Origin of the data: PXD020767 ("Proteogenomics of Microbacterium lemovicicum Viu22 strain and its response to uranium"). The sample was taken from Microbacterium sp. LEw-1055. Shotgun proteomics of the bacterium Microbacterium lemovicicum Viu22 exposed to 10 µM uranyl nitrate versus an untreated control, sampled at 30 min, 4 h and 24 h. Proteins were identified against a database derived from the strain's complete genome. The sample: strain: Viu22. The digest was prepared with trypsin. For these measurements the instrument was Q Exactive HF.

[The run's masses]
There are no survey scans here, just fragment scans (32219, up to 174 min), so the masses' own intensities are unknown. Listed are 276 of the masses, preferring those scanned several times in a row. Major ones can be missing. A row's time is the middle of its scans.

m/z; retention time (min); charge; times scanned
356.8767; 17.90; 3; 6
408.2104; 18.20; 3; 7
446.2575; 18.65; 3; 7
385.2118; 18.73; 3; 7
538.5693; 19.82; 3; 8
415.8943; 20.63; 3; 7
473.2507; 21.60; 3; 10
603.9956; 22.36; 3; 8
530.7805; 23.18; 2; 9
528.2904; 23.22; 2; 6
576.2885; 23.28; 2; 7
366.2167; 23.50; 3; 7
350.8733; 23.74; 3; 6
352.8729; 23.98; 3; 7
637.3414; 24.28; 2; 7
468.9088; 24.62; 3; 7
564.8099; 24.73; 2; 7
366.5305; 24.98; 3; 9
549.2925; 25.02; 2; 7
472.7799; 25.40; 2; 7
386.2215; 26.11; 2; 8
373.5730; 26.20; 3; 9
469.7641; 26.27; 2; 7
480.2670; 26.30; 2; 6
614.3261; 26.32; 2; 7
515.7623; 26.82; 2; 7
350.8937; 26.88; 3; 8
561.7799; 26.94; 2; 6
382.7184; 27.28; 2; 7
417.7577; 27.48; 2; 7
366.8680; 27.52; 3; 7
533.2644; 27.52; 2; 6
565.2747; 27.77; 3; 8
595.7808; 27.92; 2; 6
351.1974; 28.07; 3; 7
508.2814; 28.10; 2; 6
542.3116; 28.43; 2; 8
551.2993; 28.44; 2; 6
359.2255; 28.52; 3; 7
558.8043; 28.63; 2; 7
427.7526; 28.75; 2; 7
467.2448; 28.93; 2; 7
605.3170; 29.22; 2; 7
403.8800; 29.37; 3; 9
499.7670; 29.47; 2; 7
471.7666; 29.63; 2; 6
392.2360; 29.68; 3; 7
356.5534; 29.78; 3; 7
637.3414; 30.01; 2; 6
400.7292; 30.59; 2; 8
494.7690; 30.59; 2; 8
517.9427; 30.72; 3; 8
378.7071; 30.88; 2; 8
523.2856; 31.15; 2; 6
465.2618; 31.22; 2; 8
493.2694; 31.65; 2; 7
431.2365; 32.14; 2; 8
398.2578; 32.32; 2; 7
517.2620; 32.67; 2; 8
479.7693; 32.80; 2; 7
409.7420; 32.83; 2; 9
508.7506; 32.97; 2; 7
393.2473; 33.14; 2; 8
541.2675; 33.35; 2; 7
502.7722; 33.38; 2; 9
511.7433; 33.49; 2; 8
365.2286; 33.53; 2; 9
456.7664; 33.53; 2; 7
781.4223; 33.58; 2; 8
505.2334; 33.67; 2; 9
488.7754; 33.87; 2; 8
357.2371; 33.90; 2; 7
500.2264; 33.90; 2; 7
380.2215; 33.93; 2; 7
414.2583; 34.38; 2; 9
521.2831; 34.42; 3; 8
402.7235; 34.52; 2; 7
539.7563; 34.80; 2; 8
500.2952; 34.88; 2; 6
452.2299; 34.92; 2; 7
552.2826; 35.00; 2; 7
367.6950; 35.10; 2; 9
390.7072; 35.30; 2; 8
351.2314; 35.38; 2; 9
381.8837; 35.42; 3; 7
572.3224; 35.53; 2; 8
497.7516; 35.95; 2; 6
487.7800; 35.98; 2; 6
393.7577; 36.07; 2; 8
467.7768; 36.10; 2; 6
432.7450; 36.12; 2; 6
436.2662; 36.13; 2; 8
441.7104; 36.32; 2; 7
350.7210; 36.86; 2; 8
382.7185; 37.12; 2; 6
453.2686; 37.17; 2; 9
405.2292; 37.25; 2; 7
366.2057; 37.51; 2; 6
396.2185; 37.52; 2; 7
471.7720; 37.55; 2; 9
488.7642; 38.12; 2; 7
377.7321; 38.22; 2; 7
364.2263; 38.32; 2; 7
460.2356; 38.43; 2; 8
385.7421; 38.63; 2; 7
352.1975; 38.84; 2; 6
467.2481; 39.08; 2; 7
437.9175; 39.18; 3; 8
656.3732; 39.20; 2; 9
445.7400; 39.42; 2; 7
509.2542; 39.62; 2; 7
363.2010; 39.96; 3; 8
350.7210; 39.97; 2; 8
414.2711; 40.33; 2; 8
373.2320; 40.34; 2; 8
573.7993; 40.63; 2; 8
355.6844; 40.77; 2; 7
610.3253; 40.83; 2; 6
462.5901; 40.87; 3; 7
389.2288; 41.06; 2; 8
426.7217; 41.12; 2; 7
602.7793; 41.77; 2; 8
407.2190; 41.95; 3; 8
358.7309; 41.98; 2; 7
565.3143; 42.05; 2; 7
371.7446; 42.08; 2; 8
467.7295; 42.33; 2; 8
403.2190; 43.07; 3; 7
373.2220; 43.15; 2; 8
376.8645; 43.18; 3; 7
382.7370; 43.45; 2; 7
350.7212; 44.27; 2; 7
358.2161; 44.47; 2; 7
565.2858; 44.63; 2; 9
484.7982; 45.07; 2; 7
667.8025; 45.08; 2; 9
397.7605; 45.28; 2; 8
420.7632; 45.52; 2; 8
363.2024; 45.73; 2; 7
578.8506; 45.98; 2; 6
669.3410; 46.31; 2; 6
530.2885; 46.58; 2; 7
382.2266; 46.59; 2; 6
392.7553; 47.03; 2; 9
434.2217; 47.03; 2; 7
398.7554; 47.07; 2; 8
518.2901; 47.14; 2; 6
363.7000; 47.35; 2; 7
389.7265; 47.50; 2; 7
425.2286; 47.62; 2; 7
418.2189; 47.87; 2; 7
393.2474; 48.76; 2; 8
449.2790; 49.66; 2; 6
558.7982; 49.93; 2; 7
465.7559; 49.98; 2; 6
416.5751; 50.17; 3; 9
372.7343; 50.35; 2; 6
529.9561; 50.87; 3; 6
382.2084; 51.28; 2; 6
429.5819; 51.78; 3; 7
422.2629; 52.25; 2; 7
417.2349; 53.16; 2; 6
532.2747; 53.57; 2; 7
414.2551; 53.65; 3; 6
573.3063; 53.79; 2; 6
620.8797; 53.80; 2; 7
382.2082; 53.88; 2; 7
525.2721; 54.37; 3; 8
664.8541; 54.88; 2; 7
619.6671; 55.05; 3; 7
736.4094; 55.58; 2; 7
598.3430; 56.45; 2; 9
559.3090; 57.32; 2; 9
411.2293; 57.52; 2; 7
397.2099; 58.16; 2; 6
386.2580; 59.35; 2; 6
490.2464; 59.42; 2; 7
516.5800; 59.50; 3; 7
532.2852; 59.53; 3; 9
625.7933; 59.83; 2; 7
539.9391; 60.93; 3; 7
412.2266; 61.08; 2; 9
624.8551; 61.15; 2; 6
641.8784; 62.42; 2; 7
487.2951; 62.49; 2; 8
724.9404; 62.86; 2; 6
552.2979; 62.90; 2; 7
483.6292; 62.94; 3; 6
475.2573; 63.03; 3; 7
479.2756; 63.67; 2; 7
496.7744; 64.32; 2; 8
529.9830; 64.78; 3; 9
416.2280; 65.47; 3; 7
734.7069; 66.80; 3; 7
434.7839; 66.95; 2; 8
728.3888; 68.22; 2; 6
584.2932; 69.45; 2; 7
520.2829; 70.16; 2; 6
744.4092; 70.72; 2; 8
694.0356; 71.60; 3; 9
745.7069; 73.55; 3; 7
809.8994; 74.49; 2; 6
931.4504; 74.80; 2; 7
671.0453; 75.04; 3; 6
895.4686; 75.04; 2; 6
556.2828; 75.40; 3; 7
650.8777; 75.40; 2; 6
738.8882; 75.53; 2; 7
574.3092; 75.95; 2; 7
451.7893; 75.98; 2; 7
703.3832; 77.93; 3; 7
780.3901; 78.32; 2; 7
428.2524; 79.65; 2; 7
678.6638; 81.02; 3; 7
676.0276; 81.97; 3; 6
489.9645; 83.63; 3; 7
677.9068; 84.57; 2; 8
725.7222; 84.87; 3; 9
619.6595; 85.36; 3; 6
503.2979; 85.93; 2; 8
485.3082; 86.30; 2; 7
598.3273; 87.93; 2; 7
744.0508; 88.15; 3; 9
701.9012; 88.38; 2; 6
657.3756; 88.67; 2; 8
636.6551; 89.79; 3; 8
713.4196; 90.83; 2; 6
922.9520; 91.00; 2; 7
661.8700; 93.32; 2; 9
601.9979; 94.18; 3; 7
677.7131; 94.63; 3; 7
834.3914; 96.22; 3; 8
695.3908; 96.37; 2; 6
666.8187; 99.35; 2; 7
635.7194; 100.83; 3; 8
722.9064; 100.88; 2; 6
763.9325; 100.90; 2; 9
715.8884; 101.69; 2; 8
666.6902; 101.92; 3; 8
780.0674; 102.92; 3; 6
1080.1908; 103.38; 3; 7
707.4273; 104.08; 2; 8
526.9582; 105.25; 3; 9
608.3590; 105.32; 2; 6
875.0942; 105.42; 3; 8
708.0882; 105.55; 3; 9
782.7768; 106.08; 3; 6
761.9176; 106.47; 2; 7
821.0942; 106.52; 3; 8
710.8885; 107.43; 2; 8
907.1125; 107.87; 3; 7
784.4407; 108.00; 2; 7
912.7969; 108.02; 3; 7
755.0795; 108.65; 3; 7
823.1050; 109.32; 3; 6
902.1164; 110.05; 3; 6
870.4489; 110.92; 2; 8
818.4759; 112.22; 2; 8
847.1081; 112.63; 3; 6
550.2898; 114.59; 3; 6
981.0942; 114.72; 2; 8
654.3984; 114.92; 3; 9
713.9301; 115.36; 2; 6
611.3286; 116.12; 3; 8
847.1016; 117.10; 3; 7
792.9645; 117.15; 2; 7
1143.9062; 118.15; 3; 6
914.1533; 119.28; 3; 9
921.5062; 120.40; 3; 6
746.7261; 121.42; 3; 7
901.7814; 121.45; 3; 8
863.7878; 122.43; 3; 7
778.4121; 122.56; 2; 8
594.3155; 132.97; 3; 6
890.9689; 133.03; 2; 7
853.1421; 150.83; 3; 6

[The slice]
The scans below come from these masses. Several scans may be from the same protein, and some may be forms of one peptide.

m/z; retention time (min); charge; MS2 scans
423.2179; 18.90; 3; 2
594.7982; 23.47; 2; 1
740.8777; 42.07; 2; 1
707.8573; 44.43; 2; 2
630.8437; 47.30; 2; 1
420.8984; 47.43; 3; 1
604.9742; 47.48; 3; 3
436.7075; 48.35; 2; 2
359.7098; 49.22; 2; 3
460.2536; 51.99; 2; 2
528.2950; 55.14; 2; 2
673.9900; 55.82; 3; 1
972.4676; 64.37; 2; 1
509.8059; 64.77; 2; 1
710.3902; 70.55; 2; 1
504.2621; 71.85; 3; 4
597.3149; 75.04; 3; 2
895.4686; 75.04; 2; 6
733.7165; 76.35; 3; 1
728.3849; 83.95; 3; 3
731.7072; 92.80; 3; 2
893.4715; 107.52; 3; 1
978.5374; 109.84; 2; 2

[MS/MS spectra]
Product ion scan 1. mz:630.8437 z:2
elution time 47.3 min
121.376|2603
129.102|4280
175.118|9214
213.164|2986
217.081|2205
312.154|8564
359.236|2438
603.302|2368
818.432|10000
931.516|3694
Peptide candidates:
1. DTILSKEDALR - secure, 99%
Assigned peaks: y1 at 175.118, y3 at 359.236, y5 at 603.302, y7 at 818.432, y8 at 931.516, b2 at 217.081, b3-H2O at 312.154

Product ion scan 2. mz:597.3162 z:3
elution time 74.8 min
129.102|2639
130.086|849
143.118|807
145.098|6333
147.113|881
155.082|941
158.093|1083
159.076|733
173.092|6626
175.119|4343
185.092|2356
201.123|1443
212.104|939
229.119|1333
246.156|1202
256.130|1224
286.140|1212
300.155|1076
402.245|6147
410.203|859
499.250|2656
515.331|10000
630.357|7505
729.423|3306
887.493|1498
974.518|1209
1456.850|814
Peptide candidates:
1. TATTAALDASSAVDLGVAR - secure, 99%
Assigned peaks: y1 at 175.119, y2 at 246.156, y4 at 402.245, y5 at 515.331, y7 at 729.423, y9 at 887.493, y10 at 974.518, b2 at 173.092, y1-NH3 at 158.093, b2-H2O at 155.082, b3-H2O at 256.130, b6-H2O at 499.250, a2 at 145.098, int. AS at 159.076, int. LD-CO at 201.123, int. LD at 229.119, int. AVD at 286.140, int. ALD at 300.155

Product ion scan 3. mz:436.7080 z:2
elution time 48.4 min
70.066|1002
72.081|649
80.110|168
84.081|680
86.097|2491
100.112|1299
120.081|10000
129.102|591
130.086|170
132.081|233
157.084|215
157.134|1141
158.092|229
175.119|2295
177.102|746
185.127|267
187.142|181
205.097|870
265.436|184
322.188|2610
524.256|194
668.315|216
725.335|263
Peptide candidates:
1. FGSGAFMR - secure, 99%
Assigned peaks: y1 at 175.119, y4 at 524.256, y6 at 668.315, y7 at 725.335, b2 at 205.097, y1-NH3 at 158.092, a2 at 177.102, immonium F at 120.081

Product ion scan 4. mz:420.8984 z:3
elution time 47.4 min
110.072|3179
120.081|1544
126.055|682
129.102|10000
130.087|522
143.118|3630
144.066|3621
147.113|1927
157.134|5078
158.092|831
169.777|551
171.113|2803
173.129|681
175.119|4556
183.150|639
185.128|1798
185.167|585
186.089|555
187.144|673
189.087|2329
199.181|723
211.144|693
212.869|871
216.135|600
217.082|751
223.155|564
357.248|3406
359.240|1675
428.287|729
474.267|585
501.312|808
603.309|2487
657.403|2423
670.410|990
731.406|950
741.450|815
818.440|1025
The same neutral mass as scan 1, in a different charge state and at about the same time. The peaks in common include that scan's b2, y1, y3, y5 and y7.
Peptide candidates:
1. DTILSKEDALR - favoured, 80%
2. DTIVTKEDALR - outside chance, 15%
Assigned peaks for the first candidate: y1 at 175.119, y3 at 359.240, y4 at 474.267, y5 at 603.309, y6 at 731.406, y7 at 818.440, b2 at 217.082, y1-NH3 at 158.092, a2 at 189.087

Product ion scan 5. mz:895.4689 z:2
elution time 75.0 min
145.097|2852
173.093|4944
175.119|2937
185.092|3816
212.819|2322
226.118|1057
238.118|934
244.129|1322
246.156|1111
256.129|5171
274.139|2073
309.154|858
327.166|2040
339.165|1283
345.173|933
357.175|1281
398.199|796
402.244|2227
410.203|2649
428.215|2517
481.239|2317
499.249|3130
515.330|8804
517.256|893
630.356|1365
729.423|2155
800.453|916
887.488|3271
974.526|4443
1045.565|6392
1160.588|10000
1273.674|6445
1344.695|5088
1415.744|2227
Same neutral mass as scan 2, in a different charge state and at about the same time. The peaks in common include scan 2's b2, y1, y2, y4, y5, y7, y9 and y10.
Peptide candidates:
1. TATTAALDASSAVDLGVAR - secure, 99%
Assigned peaks: y1 at 175.119, y2 at 246.156, y4 at 402.244, y5 at 515.330, y7 at 729.423, y8 at 800.453, y9 at 887.488, y10 at 974.526, y11 at 1045.565, y13 at 1273.674, y14 at 1344.695, y15 at 1415.744, b2 at 173.093, b3 at 274.139, b6 at 517.256, b7 at 630.356, b13 at 1160.588, b3-H2O at 256.129, b4-H2O at 357.175, b5-H2O at 428.215, b6-H2O at 499.249, a2 at 145.097, int. TAA-H2O at 226.118, int. TAA at 244.129

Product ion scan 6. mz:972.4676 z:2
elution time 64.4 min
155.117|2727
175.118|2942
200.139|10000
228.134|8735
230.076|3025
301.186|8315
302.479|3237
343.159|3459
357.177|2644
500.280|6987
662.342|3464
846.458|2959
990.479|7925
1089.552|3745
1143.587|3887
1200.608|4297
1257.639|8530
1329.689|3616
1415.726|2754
Peptide candidates:
1. LNDADSAGGPEAALSGETIR - probable, 90%
Assigned peaks: y1 at 175.118, y6 at 662.342, y8 at 846.458, y11 at 1143.587, y12 at 1200.608, y13 at 1257.639, y15 at 1415.726, b2 at 228.134, b3 at 343.159, y4-H2O at 500.280, a2 at 200.139, int. ND at 230.076

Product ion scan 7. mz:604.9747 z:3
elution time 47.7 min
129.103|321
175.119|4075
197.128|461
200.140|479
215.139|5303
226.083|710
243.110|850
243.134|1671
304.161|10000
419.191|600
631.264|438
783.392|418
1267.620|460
Peptide candidates:
1. LEENQILVSRPDDER - probable, 90%
Assigned peaks: y1 at 175.119, y2 at 304.161, y3 at 419.191, y5 at 631.264, b2 at 243.134, a2 at 215.139, int. NQ at 243.110

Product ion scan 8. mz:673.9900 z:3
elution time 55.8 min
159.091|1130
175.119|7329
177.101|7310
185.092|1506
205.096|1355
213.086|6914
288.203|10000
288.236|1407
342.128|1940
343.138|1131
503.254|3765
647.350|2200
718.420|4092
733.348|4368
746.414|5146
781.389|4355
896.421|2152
Peptide candidates:
1. VRDLYVPDEAETEAAADR - probable, 90%
Assigned peaks: y1 at 175.119, y5 at 503.254, y7 at 733.348, b5 at 647.350, b6 at 746.414, b3-H2O^2 at 177.101, a6 at 718.420, int. PD-CO at 185.092, int. PD at 213.086, int. PDE at 342.128

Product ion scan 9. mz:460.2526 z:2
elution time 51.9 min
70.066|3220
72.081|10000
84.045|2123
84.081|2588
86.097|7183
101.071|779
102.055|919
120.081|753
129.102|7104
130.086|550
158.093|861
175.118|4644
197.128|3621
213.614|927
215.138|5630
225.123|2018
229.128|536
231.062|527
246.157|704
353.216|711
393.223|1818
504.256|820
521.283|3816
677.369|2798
Peptide candidates:
1. ELGVQFAR - probable, 95%
Assigned peaks: y1 at 175.118, y2 at 246.157, y3 at 393.223, y4 at 521.283, y6 at 677.369, y1-NH3 at 158.093, y2-NH3 at 229.128, y4-NH3 at 504.256, b2-H2O at 225.123, a1 at 102.055, a2 at 215.138, immonium V at 72.081, immonium E-H2O at 84.045, immonium L/I at 86.097, immonium Q at 101.071, immonium F at 120.081

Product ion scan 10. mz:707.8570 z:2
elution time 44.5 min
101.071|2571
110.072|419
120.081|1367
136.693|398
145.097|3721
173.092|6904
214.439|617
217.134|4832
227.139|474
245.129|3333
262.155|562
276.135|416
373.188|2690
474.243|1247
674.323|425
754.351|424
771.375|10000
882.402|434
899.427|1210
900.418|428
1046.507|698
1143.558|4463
Peptide candidates:
1. TAVPFQPAEQNGR - secure, 99%
Assigned peaks: y4 at 474.243, y6 at 674.323, y7 at 771.375, y8 at 899.427, y9 at 1046.507, y10 at 1143.558, b2 at 173.092, y7-NH3 at 754.351, y8-NH3 at 882.402, a2 at 145.097, int. PF-CO at 217.134, int. PF at 245.129, int. FQ at 276.135, int. PFQ at 373.188, immonium Q at 101.071, immonium F at 120.081

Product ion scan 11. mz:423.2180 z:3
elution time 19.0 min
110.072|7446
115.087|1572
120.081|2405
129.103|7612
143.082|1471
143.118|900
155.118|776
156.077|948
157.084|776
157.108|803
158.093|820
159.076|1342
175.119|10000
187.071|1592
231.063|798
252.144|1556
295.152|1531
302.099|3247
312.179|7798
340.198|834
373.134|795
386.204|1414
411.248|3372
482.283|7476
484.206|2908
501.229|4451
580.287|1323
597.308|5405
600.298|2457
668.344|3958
Peptide candidates:
1. KAADDVADAVHR - secure, 99%
Assigned peaks: y1 at 175.119, y2 at 312.179, y3 at 411.248, y4 at 482.283, y5 at 597.308, y6 at 668.344, b4 at 386.204, b5 at 501.229, b6 at 600.298, y1-H2O at 157.108, y1-NH3 at 158.093, y2-NH3 at 295.152, y5-NH3 at 580.287, b5-NH3 at 484.206, int. AA-CO at 115.087, int. AA at 143.082, int. AD-CO at 159.076, int. AD at 187.071, int. DD at 231.063, int. ADD at 302.099, int. AADD at 373.134, immonium H at 110.072

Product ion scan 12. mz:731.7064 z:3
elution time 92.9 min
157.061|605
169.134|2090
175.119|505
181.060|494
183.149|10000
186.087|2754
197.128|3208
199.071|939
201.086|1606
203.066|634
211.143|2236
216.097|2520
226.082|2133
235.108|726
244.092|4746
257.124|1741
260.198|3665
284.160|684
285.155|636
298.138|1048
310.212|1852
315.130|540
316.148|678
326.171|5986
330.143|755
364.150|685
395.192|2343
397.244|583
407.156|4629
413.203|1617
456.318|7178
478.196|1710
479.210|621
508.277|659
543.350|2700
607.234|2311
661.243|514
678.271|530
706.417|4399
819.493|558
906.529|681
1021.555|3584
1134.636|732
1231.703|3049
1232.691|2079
Peptide candidates:
1. NEYAEAGQVPIDSIYSPVLK - secure, 99%
Assigned peaks: y2 at 260.198, y4 at 456.318, y5 at 543.350, y6 at 706.417, y7 at 819.493, y8 at 906.529, y9 at 1021.555, y10 at 1134.636, y11 at 1231.703, b2 at 244.092, b3 at 407.156, b4 at 478.196, b5 at 607.234, b6 at 678.271, b2-H2O at 226.082, b6-NH3 at 661.243, a2 at 216.097, int. VP-CO at 169.134, int. PI-CO at 183.149, int. GQ at 186.087, int. VP at 197.128, int. AE at 201.086, int. DS at 203.066, int. PI at 211.143, int. YA at 235.108, int. AGQ at 257.124, int. SPV at 284.160, int. GQV at 285.155, int. IDS-H2O at 298.138, int. VPI at 310.212, int. IDS at 316.148, int. PID at 326.171, int. EYA at 364.150, int. SPVL at 397.244, int. PIDS at 413.203, int. DSIY at 479.210

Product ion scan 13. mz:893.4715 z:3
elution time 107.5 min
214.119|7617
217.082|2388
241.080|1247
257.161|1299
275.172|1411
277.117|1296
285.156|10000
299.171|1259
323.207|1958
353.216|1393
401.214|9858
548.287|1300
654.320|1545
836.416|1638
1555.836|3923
Peptide candidates:
1. VNALC(+57.02)PGPVNTPLLQELFAKDPER - uncertain, 60%
2. none of these - uncertain, 40%
Assigned peaks: y3 at 401.214, y13 at 1555.836, b2 at 214.119, b3 at 285.156, a3 at 257.161, int. NAL at 299.171

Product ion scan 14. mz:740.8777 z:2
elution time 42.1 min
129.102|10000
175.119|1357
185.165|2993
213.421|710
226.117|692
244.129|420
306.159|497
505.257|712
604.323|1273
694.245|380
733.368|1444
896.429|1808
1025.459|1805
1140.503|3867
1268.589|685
Peptide candidates:
1. LVKDEYEVAQMR - secure, 99%
Assigned peaks: y1 at 175.119, y2 at 306.159, y4 at 505.257, y5 at 604.323, y6 at 733.368, y7 at 896.429, y8 at 1025.459, y9 at 1140.503, y10 at 1268.589, a2 at 185.165, int. KD at 244.129

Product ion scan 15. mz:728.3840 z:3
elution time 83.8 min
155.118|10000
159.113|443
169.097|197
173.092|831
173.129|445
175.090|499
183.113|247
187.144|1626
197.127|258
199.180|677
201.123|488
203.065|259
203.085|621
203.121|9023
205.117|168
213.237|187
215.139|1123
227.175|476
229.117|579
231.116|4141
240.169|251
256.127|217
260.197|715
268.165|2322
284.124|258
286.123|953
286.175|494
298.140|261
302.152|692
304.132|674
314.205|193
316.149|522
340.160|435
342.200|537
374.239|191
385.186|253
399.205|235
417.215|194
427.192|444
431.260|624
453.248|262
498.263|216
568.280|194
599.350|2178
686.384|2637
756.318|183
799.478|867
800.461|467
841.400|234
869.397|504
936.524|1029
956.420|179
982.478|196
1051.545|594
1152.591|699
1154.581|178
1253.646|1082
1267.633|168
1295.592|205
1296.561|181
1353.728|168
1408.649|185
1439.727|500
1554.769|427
Peptide candidates:
1. VMATLLDSVTTDHISPAGNIK - secure, 99%
Assigned peaks: y2 at 260.197, y3 at 374.239, y4 at 431.260, y6 at 599.350, y7 at 686.384, y9 at 936.524, y10 at 1051.545, y11 at 1152.591, y12 at 1253.646, y15 at 1554.769, b2 at 231.116, b3 at 302.152, b4-H2O at 385.186, a2 at 203.121, int. PA at 169.097, int. AT at 173.092, int. VT-CO at 173.129, int. MA-CO at 175.090, int. VT-H2O at 183.113, int. TL-CO at 187.144, int. TL-H2O at 197.127, int. LL-CO at 199.180, int. VT at 201.123, int. DS at 203.065, int. MA at 203.085, int. TL at 215.139, int. LL at 227.175, int. LD at 229.117, int. SPA at 256.127, int. ATL-H2O at 268.165, int. MAT-H2O at 286.123, int. ATL at 286.175, int. LDS-H2O at 298.140, int. MAT at 304.132, int. LDS at 316.149, int. PAGN at 340.160, int. LLD at 342.200, int. MATL at 417.215, int. PAGNI at 453.248

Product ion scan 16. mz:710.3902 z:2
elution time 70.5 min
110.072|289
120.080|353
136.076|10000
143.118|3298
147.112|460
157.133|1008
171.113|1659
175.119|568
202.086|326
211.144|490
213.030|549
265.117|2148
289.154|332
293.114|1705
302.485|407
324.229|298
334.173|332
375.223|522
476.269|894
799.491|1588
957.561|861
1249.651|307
Peptide candidates:
1. AVYEGTPLLTVEK - secure, 99%
Assigned peaks: y1 at 147.112, y3 at 375.223, y4 at 476.269, y7 at 799.491, y9 at 957.561, y11 at 1249.651, b2 at 171.113, b3 at 334.173, a2 at 143.118, int. PL at 211.144, int. YE-CO at 265.117, int. YE at 293.114, int. PLL at 324.229, immonium Y at 136.076

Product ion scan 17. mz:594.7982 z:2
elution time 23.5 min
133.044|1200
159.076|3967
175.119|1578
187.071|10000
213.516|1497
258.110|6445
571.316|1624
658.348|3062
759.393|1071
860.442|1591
Peptide candidates:
1. DAAATTSPEVAR - secure, 99%
Assigned peaks: y1 at 175.119, y5 at 571.316, y6 at 658.348, y7 at 759.393, y8 at 860.442, b2 at 187.071, b3 at 258.110, a2 at 159.076

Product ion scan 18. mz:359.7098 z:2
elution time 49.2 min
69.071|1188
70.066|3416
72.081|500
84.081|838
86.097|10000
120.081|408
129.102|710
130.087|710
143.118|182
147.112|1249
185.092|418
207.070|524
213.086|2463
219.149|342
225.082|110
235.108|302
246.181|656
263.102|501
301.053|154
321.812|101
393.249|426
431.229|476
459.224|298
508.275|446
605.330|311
Peptide candidates: none found

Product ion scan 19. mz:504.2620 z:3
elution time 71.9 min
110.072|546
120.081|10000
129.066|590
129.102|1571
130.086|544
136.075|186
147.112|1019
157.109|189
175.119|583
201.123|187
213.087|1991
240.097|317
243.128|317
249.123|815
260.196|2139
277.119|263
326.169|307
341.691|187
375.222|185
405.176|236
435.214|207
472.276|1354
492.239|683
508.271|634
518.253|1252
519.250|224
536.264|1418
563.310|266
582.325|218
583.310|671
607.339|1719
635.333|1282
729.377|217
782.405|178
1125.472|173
Peptide candidates:
1. RMFTVFEQPDLK - secure, 99%
Assigned peaks: y1 at 147.112, y2 at 260.196, y3 at 375.222, y4 at 472.276, y6 at 729.377, b3 at 435.214, b4 at 536.264, b5 at 635.333, b6 at 782.405, y1-H2O at 129.102, y1-NH3 at 130.086, y5-H2O at 582.325, y5-NH3 at 583.310, b4-H2O at 518.253, a4 at 508.271, a5 at 607.339, int. TV at 201.123, int. PD at 213.087, int. FT at 249.123, int. FE at 277.119, int. PDL at 326.169, int. FEQ at 405.176, immonium F at 120.081

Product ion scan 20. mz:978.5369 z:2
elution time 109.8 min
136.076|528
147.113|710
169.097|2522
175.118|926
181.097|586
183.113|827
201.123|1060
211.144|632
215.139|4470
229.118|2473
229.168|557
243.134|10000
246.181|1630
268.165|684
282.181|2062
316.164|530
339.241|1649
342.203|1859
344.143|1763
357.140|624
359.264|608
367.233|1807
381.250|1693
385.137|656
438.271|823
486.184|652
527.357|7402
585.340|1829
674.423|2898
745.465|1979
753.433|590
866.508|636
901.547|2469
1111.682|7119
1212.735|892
Peptide candidates:
1. LEVEDSATPLGVAFPAIVK - secure, 99%
Assigned peaks: y1 at 147.113, y2 at 246.181, y3 at 359.264, y5 at 527.357, y6 at 674.423, y7 at 745.465, y9 at 901.547, y11 at 1111.682, y12 at 1212.735, b2 at 243.134, b3 at 342.203, a2 at 215.139, int. PA at 169.097, int. EV-CO at 201.123, int. PL at 211.144, int. EV at 229.118, int. PLG at 268.165, int. PAI at 282.181, int. AFP at 316.164, int. VED at 344.143, int. PLGV at 367.233, int. PAIV at 381.250, int. PLGVA at 438.271, int. PLGVAF at 585.340

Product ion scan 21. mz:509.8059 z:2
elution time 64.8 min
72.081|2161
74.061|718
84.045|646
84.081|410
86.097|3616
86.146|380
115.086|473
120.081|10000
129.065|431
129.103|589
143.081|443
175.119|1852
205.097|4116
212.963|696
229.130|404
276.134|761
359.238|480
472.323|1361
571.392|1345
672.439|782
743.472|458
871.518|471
Peptide candidates:
1. FGAATVILAR - uncertain, 50%
2. FGAATVLLAR - uncertain, 50%
Assigned peaks for the first candidate: y1 at 175.119, y3 at 359.238, y4 at 472.323, y5 at 571.392, y6 at 672.439, y7 at 743.472, b2 at 205.097, b3 at 276.134, y2-NH3 at 229.130, int. AA-CO at 115.086, int. GA at 129.065, int. AA at 143.081, immonium V at 72.081, immonium T at 74.061, immonium L/I at 86.097, immonium F at 120.081

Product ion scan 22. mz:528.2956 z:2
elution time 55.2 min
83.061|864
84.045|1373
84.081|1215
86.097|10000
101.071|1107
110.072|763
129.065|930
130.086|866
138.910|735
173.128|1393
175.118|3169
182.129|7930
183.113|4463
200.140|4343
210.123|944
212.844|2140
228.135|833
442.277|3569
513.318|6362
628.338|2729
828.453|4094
Peptide candidates:
1. QVSLDAPLGR - secure, 99%
Assigned peaks: y1 at 175.118, y4 at 442.277, y5 at 513.318, y6 at 628.338, y8 at 828.453, b2 at 228.135, b2-H2O at 210.123, a1 at 101.071, a2 at 200.140, immonium Q-NH3 at 84.045, immonium L/I at 86.097

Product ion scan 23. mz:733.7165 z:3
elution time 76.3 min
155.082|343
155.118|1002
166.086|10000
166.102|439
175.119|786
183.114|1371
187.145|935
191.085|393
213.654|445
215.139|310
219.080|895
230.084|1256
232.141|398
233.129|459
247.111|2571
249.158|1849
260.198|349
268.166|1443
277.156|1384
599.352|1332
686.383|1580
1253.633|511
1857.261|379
Compared with scan 15, the neutral mass is about 16.00 Da heavier. Shared peaks include scan 15's y2, y6, y7 and y12. Shifted by that mass: that scan's b2 to 247.111.
Peptide candidates:
1. VM(+15.99)ATLLDSVTTDHISPAGNIK - probable, 90%
Assigned peaks: y2 at 260.198, y6 at 599.352, y7 at 686.383, y12 at 1253.633, b2 at 247.111, b2-CH4SO at 183.114

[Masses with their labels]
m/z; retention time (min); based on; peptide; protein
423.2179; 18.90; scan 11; KAADDVADAVHR; -
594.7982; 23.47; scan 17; DAAATTSPEVAR; -
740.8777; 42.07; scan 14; LVKDEYEVAQMR; -
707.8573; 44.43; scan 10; TAVPFQPAEQNGR; -
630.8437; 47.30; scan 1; DTILSKEDALR; -
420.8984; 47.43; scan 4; DTILSKEDALR (uncertain); -
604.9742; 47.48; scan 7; LEENQILVSRPDDER; -
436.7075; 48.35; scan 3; FGSGAFMR; -
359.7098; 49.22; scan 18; unknown; -
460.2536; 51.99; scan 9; ELGVQFAR; Short-chain dehydrogenase (A0A147EWI4)
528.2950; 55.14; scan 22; QVSLDAPLGR; -
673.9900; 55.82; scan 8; VRDLYVPDEAETEAAADR; -
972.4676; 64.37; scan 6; LNDADSAGGPEAALSGETIR; -
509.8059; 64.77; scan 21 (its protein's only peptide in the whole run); FGAATVILAR (I or L uncertain); DUF6798 domain-containing protein (A0AAD3X6G5) (rests on one peptide)
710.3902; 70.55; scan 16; AVYEGTPLLTVEK; -
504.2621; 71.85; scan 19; RMFTVFEQPDLK; -
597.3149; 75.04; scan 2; TATTAALDASSAVDLGVAR; -
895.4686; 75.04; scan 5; TATTAALDASSAVDLGVAR; -
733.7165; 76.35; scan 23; VM(+15.99)ATLLDSVTTDHISPAGNIK; -
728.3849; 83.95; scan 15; VMATLLDSVTTDHISPAGNIK; -
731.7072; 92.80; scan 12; NEYAEAGQVPIDSIYSPVLK; -
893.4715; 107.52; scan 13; VNALC(+57.02)PGPVNTPLLQELFAKDPER (uncertain); Short-chain dehydrogenase (A0A147EWI4), if the peptide is right
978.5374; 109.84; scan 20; LEVEDSATPLGVAFPAIVK; -